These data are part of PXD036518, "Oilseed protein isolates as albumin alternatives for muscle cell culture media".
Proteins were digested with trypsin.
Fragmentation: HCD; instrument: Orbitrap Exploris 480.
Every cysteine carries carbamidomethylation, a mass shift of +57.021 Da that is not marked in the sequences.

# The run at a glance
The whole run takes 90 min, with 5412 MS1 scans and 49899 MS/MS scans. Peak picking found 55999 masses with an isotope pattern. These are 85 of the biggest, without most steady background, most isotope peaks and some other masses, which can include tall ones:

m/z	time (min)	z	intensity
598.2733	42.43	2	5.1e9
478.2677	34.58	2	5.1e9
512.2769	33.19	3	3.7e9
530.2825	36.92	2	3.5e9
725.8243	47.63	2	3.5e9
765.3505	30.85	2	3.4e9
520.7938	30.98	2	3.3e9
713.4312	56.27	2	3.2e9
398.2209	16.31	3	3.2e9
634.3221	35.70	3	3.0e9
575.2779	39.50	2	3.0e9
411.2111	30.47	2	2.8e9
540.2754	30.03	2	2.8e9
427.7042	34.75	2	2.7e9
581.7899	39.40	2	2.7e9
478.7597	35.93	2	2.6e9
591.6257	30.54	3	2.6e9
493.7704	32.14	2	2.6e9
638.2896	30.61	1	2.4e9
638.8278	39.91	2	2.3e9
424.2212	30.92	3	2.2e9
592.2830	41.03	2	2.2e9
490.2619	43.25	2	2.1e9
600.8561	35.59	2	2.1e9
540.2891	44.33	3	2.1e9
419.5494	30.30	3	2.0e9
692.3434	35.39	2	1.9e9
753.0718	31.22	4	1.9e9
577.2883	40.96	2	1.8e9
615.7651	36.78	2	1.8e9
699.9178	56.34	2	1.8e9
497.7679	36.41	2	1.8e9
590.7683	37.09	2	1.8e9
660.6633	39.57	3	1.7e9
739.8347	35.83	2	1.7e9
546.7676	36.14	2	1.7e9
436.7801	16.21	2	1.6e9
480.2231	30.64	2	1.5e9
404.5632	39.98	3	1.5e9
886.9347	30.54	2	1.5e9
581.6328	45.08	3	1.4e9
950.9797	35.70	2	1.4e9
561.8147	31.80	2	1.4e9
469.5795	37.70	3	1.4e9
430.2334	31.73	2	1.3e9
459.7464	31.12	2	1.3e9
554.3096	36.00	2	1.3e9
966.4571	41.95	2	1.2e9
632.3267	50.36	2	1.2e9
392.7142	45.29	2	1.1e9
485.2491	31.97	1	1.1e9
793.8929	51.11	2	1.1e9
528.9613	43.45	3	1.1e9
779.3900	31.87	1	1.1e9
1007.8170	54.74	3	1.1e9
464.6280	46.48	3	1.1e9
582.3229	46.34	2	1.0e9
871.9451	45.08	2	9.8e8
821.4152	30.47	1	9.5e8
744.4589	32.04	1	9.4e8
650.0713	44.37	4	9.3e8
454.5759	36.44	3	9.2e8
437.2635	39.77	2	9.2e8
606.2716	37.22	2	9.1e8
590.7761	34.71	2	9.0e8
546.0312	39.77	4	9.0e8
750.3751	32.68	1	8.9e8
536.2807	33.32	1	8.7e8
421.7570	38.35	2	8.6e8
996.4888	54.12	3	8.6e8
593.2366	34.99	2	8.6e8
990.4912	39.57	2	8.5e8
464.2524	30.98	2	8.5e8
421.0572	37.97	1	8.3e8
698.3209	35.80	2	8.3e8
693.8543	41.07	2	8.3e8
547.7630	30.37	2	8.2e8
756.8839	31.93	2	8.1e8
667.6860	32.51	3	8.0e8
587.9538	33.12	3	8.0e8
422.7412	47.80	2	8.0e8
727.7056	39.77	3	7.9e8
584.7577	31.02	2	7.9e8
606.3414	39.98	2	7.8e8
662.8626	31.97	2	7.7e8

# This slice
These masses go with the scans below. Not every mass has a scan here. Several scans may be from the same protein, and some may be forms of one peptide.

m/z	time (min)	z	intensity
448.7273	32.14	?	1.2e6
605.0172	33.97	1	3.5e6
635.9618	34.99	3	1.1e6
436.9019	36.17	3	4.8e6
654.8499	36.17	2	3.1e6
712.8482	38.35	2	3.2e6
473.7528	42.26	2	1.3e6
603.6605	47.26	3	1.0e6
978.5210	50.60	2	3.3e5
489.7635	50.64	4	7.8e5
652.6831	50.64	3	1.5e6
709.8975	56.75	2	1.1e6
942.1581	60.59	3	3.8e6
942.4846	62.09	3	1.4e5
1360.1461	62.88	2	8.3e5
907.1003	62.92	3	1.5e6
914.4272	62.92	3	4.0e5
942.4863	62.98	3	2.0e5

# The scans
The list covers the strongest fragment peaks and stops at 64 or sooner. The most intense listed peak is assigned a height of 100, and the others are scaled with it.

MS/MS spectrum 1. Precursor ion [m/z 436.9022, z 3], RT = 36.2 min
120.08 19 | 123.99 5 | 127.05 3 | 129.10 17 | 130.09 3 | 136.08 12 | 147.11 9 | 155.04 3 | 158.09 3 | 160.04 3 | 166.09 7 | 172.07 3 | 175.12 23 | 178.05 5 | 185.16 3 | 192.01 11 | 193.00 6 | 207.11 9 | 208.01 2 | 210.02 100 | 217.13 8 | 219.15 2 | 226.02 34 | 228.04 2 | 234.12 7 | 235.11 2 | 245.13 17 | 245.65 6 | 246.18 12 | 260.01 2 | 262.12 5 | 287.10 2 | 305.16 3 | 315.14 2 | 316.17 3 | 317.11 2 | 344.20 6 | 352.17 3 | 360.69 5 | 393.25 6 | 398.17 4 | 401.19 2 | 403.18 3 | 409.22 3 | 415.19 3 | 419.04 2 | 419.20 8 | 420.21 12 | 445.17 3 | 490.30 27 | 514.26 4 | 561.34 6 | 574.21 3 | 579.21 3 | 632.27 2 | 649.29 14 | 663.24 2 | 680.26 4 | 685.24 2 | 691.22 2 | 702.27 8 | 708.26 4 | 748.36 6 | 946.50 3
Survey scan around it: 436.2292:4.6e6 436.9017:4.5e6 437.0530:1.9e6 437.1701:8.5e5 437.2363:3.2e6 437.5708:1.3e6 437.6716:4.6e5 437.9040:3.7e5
Identified fragments:
120.08 imm(F)
129.10 y1-H2O
130.09 y1-NH3
136.08 imm(Y)
147.11 y1
207.11 a2
235.11 b2
245.65 y4²⁺
246.18 y2
287.10 int DGN
316.17 int APF
344.20 int PFV
393.25 y3
415.19 int KDGN
490.30 y4
561.34 y5
632.27 b6-NH3
649.29 b6
748.36 b7
946.50 y9
Possible identities:
- AYKDGNVAPFVK - high, 99%

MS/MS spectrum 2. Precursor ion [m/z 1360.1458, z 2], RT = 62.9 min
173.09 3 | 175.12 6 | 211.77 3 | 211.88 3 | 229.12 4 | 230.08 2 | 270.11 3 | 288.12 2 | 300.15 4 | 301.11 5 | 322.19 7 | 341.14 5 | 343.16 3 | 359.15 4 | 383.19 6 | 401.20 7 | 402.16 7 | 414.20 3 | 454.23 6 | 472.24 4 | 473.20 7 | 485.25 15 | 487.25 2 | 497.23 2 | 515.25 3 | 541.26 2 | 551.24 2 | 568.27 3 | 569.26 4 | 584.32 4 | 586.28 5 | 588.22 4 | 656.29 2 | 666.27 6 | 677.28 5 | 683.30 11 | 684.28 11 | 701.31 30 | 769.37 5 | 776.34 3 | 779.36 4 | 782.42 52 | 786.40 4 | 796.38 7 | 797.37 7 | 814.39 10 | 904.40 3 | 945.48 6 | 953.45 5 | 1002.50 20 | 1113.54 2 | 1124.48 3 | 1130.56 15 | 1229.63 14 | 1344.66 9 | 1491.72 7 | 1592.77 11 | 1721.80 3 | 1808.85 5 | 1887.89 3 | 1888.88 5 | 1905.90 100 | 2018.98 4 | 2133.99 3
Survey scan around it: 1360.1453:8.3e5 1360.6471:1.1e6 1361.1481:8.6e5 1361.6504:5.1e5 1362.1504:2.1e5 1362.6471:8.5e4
Identified fragments:
173.09 int AT
175.12 y1
229.12 b2
230.08 int ND
270.11 int DAT-H2O
288.12 int DAT
300.15 b3
301.11 int AND
322.19 y2
343.16 int NDI
359.15 int DATA
383.19 b4-H2O
401.20 b4
402.16 int TAND
414.20 int ANDI
454.23 b5-H2O
472.24 b5
485.25 y3
568.27 b6-H2O
569.26 b6-NH3
584.32 y4
586.28 b6
677.28 int PSETFD
683.30 b7-H2O
684.28 b7-NH3
701.31 b7
782.42 y6
786.40 a8
796.38 b8-H2O
797.37 b8-NH3
814.39 b8
945.48 y7
953.45 y16²⁺
1002.50 y8
1113.54 y9-NH3
1130.56 y9
1229.63 y10
1344.66 y11
1491.72 y12
1592.77 y13
1721.80 y14
1808.85 y15
1887.89 y16-H2O
1888.88 y16-NH3
1905.90 y16
2018.98 y17
2133.99 y18
Possible identities:
- LDATANDIPSETFDVQGYPTVYFR - high, 99%

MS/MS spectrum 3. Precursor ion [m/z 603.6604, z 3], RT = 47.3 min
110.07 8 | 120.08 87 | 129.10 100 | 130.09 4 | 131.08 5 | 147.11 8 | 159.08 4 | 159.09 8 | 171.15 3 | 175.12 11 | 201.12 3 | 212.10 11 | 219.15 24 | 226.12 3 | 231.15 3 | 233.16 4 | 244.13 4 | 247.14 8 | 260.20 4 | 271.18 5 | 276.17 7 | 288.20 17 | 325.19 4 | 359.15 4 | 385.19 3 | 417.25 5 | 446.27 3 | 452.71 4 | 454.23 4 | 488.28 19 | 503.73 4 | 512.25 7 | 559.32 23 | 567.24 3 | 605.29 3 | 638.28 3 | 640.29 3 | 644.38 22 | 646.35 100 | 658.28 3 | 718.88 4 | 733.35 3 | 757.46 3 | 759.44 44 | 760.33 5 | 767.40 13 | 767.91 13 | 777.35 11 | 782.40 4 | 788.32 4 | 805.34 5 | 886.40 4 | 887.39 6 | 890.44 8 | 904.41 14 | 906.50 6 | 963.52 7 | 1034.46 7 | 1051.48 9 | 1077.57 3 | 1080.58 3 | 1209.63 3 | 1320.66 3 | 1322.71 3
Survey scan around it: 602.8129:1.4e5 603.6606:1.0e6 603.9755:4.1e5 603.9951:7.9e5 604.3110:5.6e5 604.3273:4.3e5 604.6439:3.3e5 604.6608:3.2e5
Identified fragments:
110.07 imm(H)
120.08 imm(F)
129.10 y1-H2O
130.09 y1-NH3
147.11 y1
159.09 imm(W)
260.20 y2
276.17 b2
325.19 int PNL
385.19 int PTW
446.27 y3
454.23 int PNLE
640.29 int PNLEAD
644.38 y5
718.88 y12²⁺
757.46 y6
767.40 y13²⁺
767.91 y13²⁺ M+1
1080.58 y9
1209.63 y10
1322.71 y11
Possible identities:
- FKPNLEADHIPTWLK - high, 99%

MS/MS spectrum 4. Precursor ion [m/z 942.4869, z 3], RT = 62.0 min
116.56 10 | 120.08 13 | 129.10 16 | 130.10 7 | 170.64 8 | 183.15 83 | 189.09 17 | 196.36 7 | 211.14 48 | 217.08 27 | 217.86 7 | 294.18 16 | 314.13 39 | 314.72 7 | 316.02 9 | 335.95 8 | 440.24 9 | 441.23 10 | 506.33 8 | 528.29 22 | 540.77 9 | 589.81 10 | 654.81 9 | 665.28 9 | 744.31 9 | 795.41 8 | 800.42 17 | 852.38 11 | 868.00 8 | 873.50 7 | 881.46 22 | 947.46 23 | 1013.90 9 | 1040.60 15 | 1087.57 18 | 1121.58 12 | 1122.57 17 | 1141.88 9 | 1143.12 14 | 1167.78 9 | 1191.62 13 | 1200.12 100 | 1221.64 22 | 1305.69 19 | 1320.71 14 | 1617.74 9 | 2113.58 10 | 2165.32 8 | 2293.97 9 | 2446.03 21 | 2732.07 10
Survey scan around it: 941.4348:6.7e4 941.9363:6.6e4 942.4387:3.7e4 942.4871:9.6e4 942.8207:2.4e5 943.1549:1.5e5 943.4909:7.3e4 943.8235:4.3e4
Identified fragments:
120.08 imm(F)
129.10 y1-H2O
189.09 a2
217.08 b2
294.18 y2
314.13 b3
506.33 y4
1122.57 y10
1200.12 y22²⁺
1221.64 y11
1320.71 y12
Possible identities:
- SEPIPEANDEPVKVVVGN(+0.98)SLEDIVFK - medium, 80%

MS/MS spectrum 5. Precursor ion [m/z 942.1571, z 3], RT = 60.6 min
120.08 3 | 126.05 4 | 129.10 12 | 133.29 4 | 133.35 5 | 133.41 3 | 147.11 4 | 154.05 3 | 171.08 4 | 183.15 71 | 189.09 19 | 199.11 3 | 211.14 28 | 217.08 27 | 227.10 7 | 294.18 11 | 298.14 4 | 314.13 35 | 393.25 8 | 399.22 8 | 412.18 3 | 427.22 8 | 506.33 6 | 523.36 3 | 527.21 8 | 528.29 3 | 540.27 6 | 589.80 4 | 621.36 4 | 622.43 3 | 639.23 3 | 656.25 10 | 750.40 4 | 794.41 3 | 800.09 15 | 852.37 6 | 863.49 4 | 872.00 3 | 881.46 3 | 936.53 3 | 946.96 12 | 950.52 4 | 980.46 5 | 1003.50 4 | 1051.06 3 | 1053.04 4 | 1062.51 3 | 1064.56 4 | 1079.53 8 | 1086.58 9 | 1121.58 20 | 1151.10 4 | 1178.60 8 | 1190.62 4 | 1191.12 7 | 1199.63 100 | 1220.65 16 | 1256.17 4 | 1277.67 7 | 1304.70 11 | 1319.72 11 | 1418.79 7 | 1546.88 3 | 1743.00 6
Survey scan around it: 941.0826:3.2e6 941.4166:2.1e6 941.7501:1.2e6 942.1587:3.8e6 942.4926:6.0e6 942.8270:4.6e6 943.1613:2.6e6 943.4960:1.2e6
Identified fragments:
120.08 imm(F)
129.10 y1-H2O
147.11 y1
183.15 int PI-CO
189.09 a2
199.11 int EP-CO
211.14 int PI
217.08 b2
227.10 int EP
294.18 y2
298.14 int PEA
314.13 b3
393.25 y3
399.22 a4
412.18 int PEAN
427.22 b4
506.33 y4
523.36 int PVKVV
527.21 int PEAND
621.36 y5
622.43 int PVKVVV
656.25 int PEANDE
750.40 y6
863.49 y7
872.00 y16²⁺
936.53 y17²⁺
950.52 y8
1051.06 y19²⁺
1064.56 y9
1086.58 y20²⁺
1121.58 y10
1151.10 y21²⁺
1190.62 y22-H2O²⁺
1191.12 y22-NH3²⁺
1199.63 y22²⁺
1220.65 y11
1256.17 y23²⁺
1304.70 y24²⁺
1319.72 y12
1418.79 y13
1546.88 y14
1743.00 y16
Possible identities:
- SEPIPEANDEPVKVVVGNSLEDIVFK - high, 99%

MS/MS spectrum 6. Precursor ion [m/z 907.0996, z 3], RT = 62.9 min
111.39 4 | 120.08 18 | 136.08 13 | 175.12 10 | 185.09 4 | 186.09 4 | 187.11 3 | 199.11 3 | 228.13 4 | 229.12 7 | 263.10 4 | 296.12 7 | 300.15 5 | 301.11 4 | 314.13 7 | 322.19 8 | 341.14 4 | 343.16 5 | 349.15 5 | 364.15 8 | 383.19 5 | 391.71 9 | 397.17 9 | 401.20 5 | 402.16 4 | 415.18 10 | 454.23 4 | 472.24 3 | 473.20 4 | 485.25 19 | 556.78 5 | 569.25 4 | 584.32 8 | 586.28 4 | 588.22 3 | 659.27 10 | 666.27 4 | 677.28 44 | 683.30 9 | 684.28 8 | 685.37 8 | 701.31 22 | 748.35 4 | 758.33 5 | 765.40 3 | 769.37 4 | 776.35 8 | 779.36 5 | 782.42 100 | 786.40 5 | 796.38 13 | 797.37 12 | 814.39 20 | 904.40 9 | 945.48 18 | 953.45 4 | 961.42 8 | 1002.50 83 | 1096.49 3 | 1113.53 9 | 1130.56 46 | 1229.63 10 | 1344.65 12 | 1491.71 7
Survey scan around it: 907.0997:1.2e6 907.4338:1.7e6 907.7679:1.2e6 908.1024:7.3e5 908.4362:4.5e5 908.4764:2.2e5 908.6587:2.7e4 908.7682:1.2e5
The same neutral mass as scan 2, at another charge and at about the same time. Shared peaks include that scan's y4, y6, y7, y8, y9, y10, y11 and y16²⁺.
Identified fragments:
120.08 imm(F)
136.08 imm(Y)
175.12 y1
185.09 int PS
186.09 int AN
199.11 int PT
228.13 int VQ
229.12 b2
263.10 int FD
296.12 int PSE-H2O
300.15 b3
301.11 int AND
314.13 int PSE
322.19 y2
343.16 int NDI
349.15 int QGY
364.15 int TFD
383.19 b4-H2O
391.71 y6²⁺
401.20 b4
402.16 int TAND
415.18 int PSET
454.23 b5-H2O
472.24 b5
485.25 y3
556.78 y9-H2O²⁺
569.25 b6-NH3
584.32 y4
586.28 b6
677.28 int PSETFD
683.30 b7-H2O
684.28 b7-NH3
685.37 y5
701.31 b7
765.40 y6-NH3
782.42 y6
786.40 a8
796.38 b8-H2O
797.37 b8-NH3
814.39 b8
945.48 y7
953.45 y16²⁺
1002.50 y8
1113.53 y9-NH3
1130.56 y9
1229.63 y10
1344.65 y11
Possible identities:
- LDATANDIPSETFDVQGYPTVYFR - high, 99%

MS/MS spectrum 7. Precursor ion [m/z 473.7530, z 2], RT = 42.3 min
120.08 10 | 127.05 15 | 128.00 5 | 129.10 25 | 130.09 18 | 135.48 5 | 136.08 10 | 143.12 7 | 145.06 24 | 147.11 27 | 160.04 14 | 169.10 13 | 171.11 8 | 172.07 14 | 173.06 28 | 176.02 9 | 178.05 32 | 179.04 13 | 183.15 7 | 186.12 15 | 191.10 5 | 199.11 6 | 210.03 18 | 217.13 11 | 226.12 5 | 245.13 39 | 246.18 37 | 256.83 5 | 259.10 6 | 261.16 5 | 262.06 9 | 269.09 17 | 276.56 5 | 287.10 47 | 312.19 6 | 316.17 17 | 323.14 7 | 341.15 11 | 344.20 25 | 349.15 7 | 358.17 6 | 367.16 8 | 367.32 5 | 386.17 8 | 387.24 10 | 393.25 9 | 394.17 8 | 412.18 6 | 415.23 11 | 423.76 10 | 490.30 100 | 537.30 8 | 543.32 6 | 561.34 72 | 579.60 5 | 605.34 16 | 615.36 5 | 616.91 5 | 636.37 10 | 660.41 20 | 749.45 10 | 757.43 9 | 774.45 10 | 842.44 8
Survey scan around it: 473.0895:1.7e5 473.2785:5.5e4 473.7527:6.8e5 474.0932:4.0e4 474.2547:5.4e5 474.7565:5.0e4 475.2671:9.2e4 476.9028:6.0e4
Relative to scan 1, this peptide measures about 362.19 Da lighter. Recurring here: that scan's y1, y2, y3, y4 and y5. Shifted by that mass: scan 1's b6 to 287.10 (b3 here), b7 to 386.17 (b4 here).
Identified fragments:
120.08 imm(F)
129.10 y1-H2O
130.09 y1-NH3
143.12 int VA-CO
145.06 a2
147.11 y1
169.10 int AP
171.11 int VA
172.07 int GN
173.06 b2
217.13 int PF-CO
245.13 int PF
246.18 y2
259.10 a3
269.09 b3-H2O
287.10 b3
316.17 int APF
344.20 int PFV
358.17 a4
386.17 b4
393.25 y3
415.23 int VAPF
490.30 y4
561.34 y5
660.41 y6
757.43 y7-NH3
774.45 y7
Possible identities:
- DGNVAPFVK - high, 99%

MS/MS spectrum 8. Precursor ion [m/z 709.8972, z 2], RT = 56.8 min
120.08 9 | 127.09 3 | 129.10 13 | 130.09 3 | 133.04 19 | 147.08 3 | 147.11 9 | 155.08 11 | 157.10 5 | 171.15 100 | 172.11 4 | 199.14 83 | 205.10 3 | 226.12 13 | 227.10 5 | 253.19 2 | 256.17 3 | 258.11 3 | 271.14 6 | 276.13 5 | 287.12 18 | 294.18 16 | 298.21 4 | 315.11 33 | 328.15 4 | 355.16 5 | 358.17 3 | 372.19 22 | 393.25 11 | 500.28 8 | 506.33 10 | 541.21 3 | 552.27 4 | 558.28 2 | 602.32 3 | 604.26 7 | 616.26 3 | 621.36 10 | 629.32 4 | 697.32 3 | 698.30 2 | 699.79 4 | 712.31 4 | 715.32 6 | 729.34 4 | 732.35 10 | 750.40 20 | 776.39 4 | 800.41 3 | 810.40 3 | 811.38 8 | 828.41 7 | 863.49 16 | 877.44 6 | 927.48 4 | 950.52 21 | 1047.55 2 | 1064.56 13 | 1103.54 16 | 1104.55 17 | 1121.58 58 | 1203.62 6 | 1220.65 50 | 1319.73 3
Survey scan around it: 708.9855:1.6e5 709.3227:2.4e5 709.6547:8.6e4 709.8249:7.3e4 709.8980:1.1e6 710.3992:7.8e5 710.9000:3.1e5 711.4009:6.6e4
Compared with scan 5, the neutral mass is about 1405.67 Da lighter. The peaks in common include scan 5's y5, y6, y7, y8, y9, y10, y11 and y12.
Identified fragments:
120.08 imm(F)
129.10 y1-H2O
130.09 y1-NH3
147.11 y1
157.10 int VG
171.15 a2
199.14 b2
256.17 int VVG
271.14 int VGN
294.18 y2
298.21 b3
372.19 int GNSL
393.25 y3
506.33 y4
602.32 y11-NH3²⁺
621.36 y5
750.40 y6
863.49 y7
950.52 y8
1064.56 y9
1104.55 y10-NH3
1121.58 y10
1203.62 y11-NH3
1220.65 y11
1319.73 y12
Possible identities:
- VVVGNSLEDIVFK - high, 99%

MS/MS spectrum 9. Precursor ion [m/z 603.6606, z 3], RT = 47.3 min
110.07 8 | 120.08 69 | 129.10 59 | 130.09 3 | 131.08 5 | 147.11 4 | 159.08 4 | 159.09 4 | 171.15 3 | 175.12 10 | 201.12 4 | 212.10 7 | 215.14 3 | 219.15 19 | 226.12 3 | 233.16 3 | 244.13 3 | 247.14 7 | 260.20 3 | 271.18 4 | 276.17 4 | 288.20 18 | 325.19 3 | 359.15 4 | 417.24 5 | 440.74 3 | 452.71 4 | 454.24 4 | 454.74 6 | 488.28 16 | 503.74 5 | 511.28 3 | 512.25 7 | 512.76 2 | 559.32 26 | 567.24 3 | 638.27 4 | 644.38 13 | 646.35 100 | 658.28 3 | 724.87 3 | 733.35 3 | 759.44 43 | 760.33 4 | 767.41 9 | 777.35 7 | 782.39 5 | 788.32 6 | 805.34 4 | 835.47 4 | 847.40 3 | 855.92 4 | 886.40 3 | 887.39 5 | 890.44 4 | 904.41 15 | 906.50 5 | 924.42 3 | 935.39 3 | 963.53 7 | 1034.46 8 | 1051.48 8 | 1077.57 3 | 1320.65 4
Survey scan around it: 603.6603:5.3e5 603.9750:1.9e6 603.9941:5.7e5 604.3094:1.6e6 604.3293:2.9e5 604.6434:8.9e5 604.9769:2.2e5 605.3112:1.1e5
Same precursor as scan 3 and at about the same time. The peaks in common include scan 3's b2, y1, y2, y5 and y13²⁺.
Identified fragments:
110.07 imm(H)
120.08 imm(F)
129.10 y1-H2O
130.09 y1-NH3
147.11 y1
159.09 imm(W)
260.20 y2
276.17 b2
644.38 y5
767.41 y13²⁺
Possible identities:
- FKPNLEADHIPTWLK - low, 60%

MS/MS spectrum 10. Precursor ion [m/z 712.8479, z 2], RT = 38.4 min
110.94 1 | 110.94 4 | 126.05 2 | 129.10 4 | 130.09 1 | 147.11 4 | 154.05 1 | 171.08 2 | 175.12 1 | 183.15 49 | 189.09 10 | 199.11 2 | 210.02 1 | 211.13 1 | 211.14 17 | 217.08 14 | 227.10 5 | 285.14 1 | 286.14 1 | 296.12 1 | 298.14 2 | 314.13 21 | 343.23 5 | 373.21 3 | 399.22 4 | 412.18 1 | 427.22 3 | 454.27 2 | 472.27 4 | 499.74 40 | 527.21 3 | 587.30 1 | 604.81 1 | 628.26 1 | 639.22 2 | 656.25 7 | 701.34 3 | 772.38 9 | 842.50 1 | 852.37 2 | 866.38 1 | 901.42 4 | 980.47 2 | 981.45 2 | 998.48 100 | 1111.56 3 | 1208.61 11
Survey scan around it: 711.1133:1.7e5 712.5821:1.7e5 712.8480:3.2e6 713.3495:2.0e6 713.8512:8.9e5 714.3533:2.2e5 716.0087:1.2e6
Compared with scan 5, the neutral mass is about 1399.77 Da lighter. The peaks in common include that scan's b2, b3, b4 and y1. Moved by the same mass, divided by the ion's charge: that scan's y16 to 343.23 (y3 here), y22²⁺ to 499.74 (y9²⁺ here), y24²⁺ to 604.81 (y11²⁺ here).
Identified fragments:
129.10 y1-H2O
130.09 y1-NH3
147.11 y1
183.15 int PI-CO
189.09 a2
199.11 int EP-CO
211.14 int PI
217.08 b2
227.10 int EP
286.14 a3
296.12 b3-H2O
298.14 int PEA
314.13 b3
343.23 y3
399.22 a4
412.18 int PEAN
427.22 b4
454.27 y4-H2O
472.27 y4
499.74 y9²⁺
527.21 int PEAND
587.30 y5
604.81 y11²⁺
656.25 int PEANDE
701.34 y6
772.38 y7
901.42 y8
980.47 y9-H2O
981.45 y9-NH3
998.48 y9
1111.56 y10
1208.61 y11
Possible identities:
- SEPIPEANDEPVK - high, 99%

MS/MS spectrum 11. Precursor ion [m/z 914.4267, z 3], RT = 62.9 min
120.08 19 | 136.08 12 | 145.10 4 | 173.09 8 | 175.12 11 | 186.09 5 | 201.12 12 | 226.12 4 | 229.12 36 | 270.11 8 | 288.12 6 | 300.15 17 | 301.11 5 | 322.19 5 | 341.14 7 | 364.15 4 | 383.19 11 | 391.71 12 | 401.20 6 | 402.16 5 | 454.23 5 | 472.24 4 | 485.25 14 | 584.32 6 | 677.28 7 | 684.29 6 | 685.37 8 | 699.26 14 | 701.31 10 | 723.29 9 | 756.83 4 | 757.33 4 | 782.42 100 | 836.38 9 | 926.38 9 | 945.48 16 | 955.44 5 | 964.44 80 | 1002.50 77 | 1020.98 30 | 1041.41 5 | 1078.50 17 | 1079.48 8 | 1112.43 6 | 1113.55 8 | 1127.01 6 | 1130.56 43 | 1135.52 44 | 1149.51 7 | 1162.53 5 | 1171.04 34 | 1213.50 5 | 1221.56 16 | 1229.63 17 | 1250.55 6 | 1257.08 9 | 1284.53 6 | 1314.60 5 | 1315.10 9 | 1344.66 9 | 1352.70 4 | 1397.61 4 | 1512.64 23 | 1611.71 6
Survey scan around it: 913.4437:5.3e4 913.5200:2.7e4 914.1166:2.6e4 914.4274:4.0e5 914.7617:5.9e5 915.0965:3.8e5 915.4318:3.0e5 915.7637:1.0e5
Compared with scan 2, the neutral mass is about 21.98 Da heavier. The peaks in common include that scan's y3, y4, y6, y7, y8, y9, y10 and y11. Shifted by that mass, divided by the ion's charge: that scan's y16²⁺ to 964.44.
Identified fragments:
120.08 imm(F)
136.08 imm(Y)
145.10 int AT-CO
173.09 int AT
175.12 y1
186.09 int AN
201.12 a2
229.12 b2
270.11 int DAT-H2O
288.12 int DAT
300.15 b3
301.11 int AND
322.19 y2
364.15 int TFD
383.19 b4-H2O
391.71 y6²⁺
401.20 b4
402.16 int TAND
454.23 b5-H2O
472.24 b5
485.25 y3
584.32 y4
684.29 b7-NH3
685.37 y5
699.26 int PSE(+21.98)TFD
701.31 b7
782.42 y6
945.48 y7
955.44 y16-H2O²⁺
964.44 y16²⁺
1002.50 y8
1020.98 y17²⁺
1078.50 y18²⁺
1127.01 y19-NH3²⁺
1130.56 y9
1135.52 y19²⁺
1149.51 b11
1162.53 y20-NH3²⁺
1171.04 y20²⁺
1221.56 y21²⁺
1229.63 y10
1250.55 b12
1257.08 y22²⁺
1314.60 y23²⁺
1315.10 y23²⁺ M+1
1344.66 y11
1397.61 b13
1512.64 b14
1611.71 b15
Possible identities:
- LDATANDIPSETFDVQGYPTVYFR and a sodium ion in place of a proton (+21.982 Da), position not fixed by the fragments - fairly high, 90%

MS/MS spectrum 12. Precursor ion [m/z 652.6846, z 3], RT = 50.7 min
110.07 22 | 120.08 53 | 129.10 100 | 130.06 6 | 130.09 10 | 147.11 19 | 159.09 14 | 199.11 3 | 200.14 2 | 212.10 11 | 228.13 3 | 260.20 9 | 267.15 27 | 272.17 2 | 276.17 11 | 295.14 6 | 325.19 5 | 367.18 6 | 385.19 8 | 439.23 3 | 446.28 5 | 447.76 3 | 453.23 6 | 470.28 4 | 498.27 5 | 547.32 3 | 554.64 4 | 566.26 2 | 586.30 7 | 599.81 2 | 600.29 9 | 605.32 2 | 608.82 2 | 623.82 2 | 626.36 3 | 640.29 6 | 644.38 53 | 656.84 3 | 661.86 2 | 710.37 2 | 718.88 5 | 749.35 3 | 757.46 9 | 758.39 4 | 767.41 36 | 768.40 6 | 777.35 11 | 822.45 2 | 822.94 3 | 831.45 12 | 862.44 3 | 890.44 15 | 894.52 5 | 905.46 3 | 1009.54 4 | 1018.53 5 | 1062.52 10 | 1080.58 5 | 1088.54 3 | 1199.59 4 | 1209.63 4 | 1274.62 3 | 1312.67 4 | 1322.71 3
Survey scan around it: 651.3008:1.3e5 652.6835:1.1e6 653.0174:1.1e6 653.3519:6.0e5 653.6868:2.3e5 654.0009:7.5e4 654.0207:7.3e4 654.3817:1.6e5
Relative to scan 3, the neutral mass is about 147.07 Da heavier. Shared peaks include that scan's y3, y5, y6, y9, y10, y11, y12²⁺ and y13²⁺.
Identified fragments:
110.07 imm(H)
120.08 imm(F)
129.10 y1-H2O
130.09 y1-NH3
147.11 y1
159.09 imm(W)
199.11 int PT
200.14 int NL-CO
212.10 int PN
228.13 int NL
260.20 y2
267.15 a2
276.17 int FK
295.14 b2
325.19 int PNL
367.18 int PTW-H2O
385.19 int PTW
446.28 y3
447.76 y7²⁺
498.27 int IPTW
547.32 y4
554.64 y14³⁺
600.29 b10²⁺
605.32 y10²⁺
626.36 y5-H2O
640.29 int PNLEAD
644.38 y5
656.84 b11²⁺
661.86 y11²⁺
710.37 y12-NH3²⁺
718.88 y12²⁺
757.46 y6
758.39 y13-H2O²⁺
767.41 y13²⁺
822.45 y14-H2O²⁺
822.94 y14-NH3²⁺
831.45 y14²⁺
894.52 y7
1009.54 y8
1062.52 b9
1080.58 y9
1199.59 b10
1209.63 y10
1312.67 b11
1322.71 y11
Possible identities:
- FFKPNLEADHIPTWLK - high, 99%

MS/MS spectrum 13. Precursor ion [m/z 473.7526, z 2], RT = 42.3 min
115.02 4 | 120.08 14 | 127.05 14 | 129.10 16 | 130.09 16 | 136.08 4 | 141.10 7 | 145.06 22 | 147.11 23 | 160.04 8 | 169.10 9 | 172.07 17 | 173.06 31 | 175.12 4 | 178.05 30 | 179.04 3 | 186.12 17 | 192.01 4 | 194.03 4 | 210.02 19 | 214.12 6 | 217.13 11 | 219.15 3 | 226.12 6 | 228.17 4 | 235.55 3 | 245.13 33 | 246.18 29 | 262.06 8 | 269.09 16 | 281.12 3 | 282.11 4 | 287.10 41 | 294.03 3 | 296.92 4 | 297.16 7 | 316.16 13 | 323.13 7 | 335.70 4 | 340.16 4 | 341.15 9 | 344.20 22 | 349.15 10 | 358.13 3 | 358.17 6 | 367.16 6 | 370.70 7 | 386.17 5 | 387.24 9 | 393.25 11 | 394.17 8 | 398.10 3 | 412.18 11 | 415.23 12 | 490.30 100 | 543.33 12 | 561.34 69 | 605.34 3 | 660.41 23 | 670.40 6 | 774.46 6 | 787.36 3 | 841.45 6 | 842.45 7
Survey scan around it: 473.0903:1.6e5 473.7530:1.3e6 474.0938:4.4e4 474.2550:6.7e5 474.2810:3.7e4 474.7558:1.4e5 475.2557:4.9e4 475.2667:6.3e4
The same precursor as scan 7 and at about the same time. The peaks in common include scan 7's b4, y1, y2, y3, y4, y5, y6 and y7.
Identified fragments:
120.08 imm(F)
129.10 y1-H2O
130.09 y1-NH3
141.10 int AP-CO
145.06 a2
147.11 y1
169.10 int AP
172.07 int GN
173.06 b2
186.12 int NV-CO
214.12 int NV
217.13 int PF-CO
228.17 y2-H2O
245.13 int PF
246.18 y2
269.09 b3-H2O
287.10 b3
316.16 int APF
344.20 int PFV
358.17 a4
386.17 b4
393.25 y3
415.23 int VAPF
490.30 y4
561.34 y5
660.41 y6
774.46 y7
Possible identities:
- DGNVAPFVK - high, 99%

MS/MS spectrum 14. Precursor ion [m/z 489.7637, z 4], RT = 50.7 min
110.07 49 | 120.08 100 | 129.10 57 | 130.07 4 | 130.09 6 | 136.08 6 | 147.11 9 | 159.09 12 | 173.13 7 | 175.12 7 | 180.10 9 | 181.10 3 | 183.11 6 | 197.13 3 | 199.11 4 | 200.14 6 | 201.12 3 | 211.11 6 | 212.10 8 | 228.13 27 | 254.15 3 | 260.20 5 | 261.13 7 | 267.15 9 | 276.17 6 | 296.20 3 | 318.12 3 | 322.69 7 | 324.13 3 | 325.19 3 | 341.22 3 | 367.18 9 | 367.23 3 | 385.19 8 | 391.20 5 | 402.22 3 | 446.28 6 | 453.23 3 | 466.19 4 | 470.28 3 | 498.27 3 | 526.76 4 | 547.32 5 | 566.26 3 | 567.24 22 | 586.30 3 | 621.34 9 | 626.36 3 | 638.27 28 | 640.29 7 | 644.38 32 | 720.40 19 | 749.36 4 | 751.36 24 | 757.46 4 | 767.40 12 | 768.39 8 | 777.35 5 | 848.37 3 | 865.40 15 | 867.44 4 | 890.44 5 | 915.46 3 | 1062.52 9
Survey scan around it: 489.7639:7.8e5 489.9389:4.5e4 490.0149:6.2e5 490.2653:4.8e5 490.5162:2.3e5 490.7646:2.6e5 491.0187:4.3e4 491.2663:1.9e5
The same neutral mass as scan 12, in a different charge state and at about the same time. The peaks in common include that scan's b9, y1, y2, y3, y4, y5, y6 and y13²⁺.
Identified fragments:
110.07 imm(H)
120.08 imm(F)
129.10 y1-H2O
130.09 y1-NH3
147.11 y1
159.09 imm(W)
181.10 int PT-H2O
199.11 int PT
200.14 int NL-CO
212.10 int PN
228.13 int NL
260.20 y2
267.15 a2
276.17 int FK
322.69 y5²⁺
324.13 int ADH
325.19 int PNL
367.18 int PTW-H2O
385.19 int PTW
446.28 y3
498.27 int IPTW
547.32 y4
626.36 y5-H2O
640.29 int PNLEAD
644.38 y5
757.46 y6
767.40 y13²⁺
1062.52 b9
Possible identities:
- FFKPNLEADHIPTWLK - high, 99%

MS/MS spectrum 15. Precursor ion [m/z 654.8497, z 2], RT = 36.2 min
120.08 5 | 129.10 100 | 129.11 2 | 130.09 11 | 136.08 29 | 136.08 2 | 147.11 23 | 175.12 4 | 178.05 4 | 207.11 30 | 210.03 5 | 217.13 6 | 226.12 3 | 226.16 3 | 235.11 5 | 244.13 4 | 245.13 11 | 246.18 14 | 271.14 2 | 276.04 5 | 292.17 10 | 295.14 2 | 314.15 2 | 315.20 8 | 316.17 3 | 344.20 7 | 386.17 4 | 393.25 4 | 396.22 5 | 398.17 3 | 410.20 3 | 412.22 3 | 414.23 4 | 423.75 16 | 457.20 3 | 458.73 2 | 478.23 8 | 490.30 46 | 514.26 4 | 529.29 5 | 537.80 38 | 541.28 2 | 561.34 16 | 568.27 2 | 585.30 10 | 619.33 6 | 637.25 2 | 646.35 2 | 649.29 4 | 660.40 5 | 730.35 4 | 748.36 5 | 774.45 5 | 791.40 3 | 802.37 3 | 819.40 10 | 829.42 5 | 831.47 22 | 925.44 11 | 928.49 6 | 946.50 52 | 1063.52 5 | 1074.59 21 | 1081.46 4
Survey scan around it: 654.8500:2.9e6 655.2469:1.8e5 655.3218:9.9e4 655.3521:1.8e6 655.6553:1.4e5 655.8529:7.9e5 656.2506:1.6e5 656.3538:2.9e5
The same neutral mass as scan 1, at another charge and at about the same time. The peaks in common include scan 1's b6, b7, y1, y2, y3, y4, y5 and y9.
Identified fragments:
120.08 imm(F)
129.10 y1-H2O
130.09 y1-NH3
136.08 imm(Y)
147.11 y1
207.11 a2
217.13 int PF-CO
235.11 b2
244.13 int KD
245.13 int PF
246.18 y2
271.14 int GNV
292.17 int YK
316.17 int APF
344.20 int PFV
386.17 int DGNV
393.25 y3
410.20 b8²⁺
458.73 b9²⁺
478.23 b4
490.30 y4
529.29 y10-NH3²⁺
537.80 y10²⁺
561.34 y5
619.33 y11²⁺
649.29 b6
660.40 y6
730.35 b7-H2O
748.36 b7
774.45 y7
791.40 a8
802.37 b8-NH3
819.40 b8
831.47 y8
928.49 y9-H2O
946.50 y9
1063.52 b10
1074.59 y10
Possible identities:
- AYKDGNVAPFVK - high, 99%

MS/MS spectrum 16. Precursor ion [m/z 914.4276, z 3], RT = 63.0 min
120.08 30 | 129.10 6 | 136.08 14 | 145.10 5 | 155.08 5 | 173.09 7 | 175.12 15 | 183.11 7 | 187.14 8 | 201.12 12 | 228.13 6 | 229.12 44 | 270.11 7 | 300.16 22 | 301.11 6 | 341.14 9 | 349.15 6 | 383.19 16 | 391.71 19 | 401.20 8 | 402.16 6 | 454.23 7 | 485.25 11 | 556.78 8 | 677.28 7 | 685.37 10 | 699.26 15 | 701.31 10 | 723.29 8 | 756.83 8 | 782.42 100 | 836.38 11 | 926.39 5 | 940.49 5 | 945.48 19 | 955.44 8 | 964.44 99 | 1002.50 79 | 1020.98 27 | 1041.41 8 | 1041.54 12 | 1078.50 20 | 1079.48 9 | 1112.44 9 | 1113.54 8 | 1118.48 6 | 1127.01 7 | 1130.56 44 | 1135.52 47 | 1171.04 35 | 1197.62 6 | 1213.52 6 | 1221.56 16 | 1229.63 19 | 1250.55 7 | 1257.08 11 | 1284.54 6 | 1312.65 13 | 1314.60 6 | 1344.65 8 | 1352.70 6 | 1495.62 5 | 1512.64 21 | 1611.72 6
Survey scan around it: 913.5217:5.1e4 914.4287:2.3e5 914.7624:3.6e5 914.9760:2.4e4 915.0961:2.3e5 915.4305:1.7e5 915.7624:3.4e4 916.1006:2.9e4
The same precursor as scan 11 and at about the same time. Recurring here: scan 11's y16²⁺, y17²⁺, y18²⁺, y19²⁺, y20²⁺, y21²⁺, y22²⁺ and y23²⁺.
Identified fragments:
120.08 imm(F)
136.08 imm(Y)
145.10 int AT-CO
155.08 int AT-H2O
173.09 int AT
175.12 y1
201.12 a2
228.13 int VQ
229.12 b2
300.16 b3
301.11 int AND
349.15 int QGY
383.19 b4-H2O
391.71 y6²⁺
401.20 b4
402.16 int TAND
454.23 b5-H2O
485.25 y3
556.78 y9-H2O²⁺
685.37 y5
699.26 int PSE(+21.98)TFD
701.31 b7
782.42 y6
945.48 y7
955.44 y16-H2O²⁺
964.44 y16²⁺
1002.50 y8
1020.98 y17²⁺
1078.50 y18²⁺
1113.54 y9-NH3
1127.01 y19-NH3²⁺
1130.56 y9
1135.52 y19²⁺
1171.04 y20²⁺
1221.56 y21²⁺
1229.63 y10
1250.55 b12
1257.08 y22²⁺
1314.60 y23²⁺
1344.65 y11
1495.62 b14-NH3
1512.64 b14
1611.72 b15
Possible identities:
- LDATANDIPSETFDVQGYPTVYFR + a sodium ion in place of a proton (+21.982 Da) (site open) - fairly high, 90%

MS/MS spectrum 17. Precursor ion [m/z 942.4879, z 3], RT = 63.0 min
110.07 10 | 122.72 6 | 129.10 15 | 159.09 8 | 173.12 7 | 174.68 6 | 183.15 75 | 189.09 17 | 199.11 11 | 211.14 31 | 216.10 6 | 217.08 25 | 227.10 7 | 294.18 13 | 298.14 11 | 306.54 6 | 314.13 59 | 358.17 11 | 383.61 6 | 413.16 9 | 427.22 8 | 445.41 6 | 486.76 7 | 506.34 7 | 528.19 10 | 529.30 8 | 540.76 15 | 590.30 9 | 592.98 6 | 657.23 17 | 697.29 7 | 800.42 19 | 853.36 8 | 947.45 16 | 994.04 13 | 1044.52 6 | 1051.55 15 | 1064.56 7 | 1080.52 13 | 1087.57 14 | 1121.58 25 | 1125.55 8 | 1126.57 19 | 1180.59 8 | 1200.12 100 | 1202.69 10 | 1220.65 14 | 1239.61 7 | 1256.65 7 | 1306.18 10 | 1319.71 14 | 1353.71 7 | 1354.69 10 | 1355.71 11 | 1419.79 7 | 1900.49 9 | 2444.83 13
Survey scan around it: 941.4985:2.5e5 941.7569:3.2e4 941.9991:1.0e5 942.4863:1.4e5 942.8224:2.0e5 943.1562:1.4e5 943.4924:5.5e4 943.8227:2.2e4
Compared with scan 5, this peptide measures about 0.99 Da heavier. Shared peaks include that scan's b3, b4, y2, y4, y9, y10, y11 and y12. Shifted by that mass, divided by the ion's charge: that scan's y19²⁺ to 1051.55, y22²⁺ to 1200.12.
Identified fragments:
129.10 y1-H2O
189.09 a2
217.08 b2
294.18 y2
298.14 int PEA
314.13 b3
358.17 int VGNS
413.16 int PEAN(+0.98)
427.22 b4
506.34 y4
528.19 int PEAN(+0.98)D
657.23 int PEAN(+0.98)DE
994.04 y18²⁺
1051.55 y19²⁺
1064.56 y9
1121.58 y10
1200.12 y22²⁺
1220.65 y11
1319.71 y12
Possible identities:
- SEPIPEAN(+0.98)DEPVKVVVGNSLEDIVFK - fairly high, 90%

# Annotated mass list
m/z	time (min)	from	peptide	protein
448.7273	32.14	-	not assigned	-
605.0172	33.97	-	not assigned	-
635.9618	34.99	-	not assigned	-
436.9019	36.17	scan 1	AYKDGNVAPFVK	Gm pdil-1
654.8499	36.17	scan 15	AYKDGNVAPFVK	Gm pdil-1
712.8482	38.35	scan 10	SEPIPEANDEPVK	Gm pdil-1
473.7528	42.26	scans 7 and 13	DGNVAPFVK	Gm pdil-1
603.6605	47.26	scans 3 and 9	FKPNLEADHIPTWLK	Gm pdil-1
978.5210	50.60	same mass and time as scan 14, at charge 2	FFKPNLEADHIPTWLK	Gm pdil-1
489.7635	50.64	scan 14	FFKPNLEADHIPTWLK	Gm pdil-1
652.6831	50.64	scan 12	FFKPNLEADHIPTWLK	Gm pdil-1
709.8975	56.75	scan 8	VVVGNSLEDIVFK	Gm pdil-1
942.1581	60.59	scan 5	SEPIPEANDEPVKVVVGNSLEDIVFK	Gm pdil-1
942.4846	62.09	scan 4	SEPIPEANDEPVKVVVGN(+0.98)SLEDIVFK (uncertain)	Gm pdil-1, if the peptide is right
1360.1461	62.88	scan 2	LDATANDIPSETFDVQGYPTVYFR	Gm pdil-1
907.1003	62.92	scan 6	LDATANDIPSETFDVQGYPTVYFR	Gm pdil-1
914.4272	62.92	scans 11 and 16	LDATANDIPSETFDVQGYPTVYFR, carrying a sodium ion in place of a proton (+21.982 Da) at an undetermined site	Gm pdil-1
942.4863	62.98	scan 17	SEPIPEAN(+0.98)DEPVKVVVGNSLEDIVFK	Gm pdil-1

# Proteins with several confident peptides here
- Scans 1, 2, 3, 5, 6, 7, 8, 10, 11, 12, 13, 14, 15, 16 and 17: 8 peptides of Protein disulfide-isomerase (Gm pdil-1, I7FST9). These scans cover residues 351-404 and 446-469 of its 525 residues. Scans 4 and 9 may belong here too.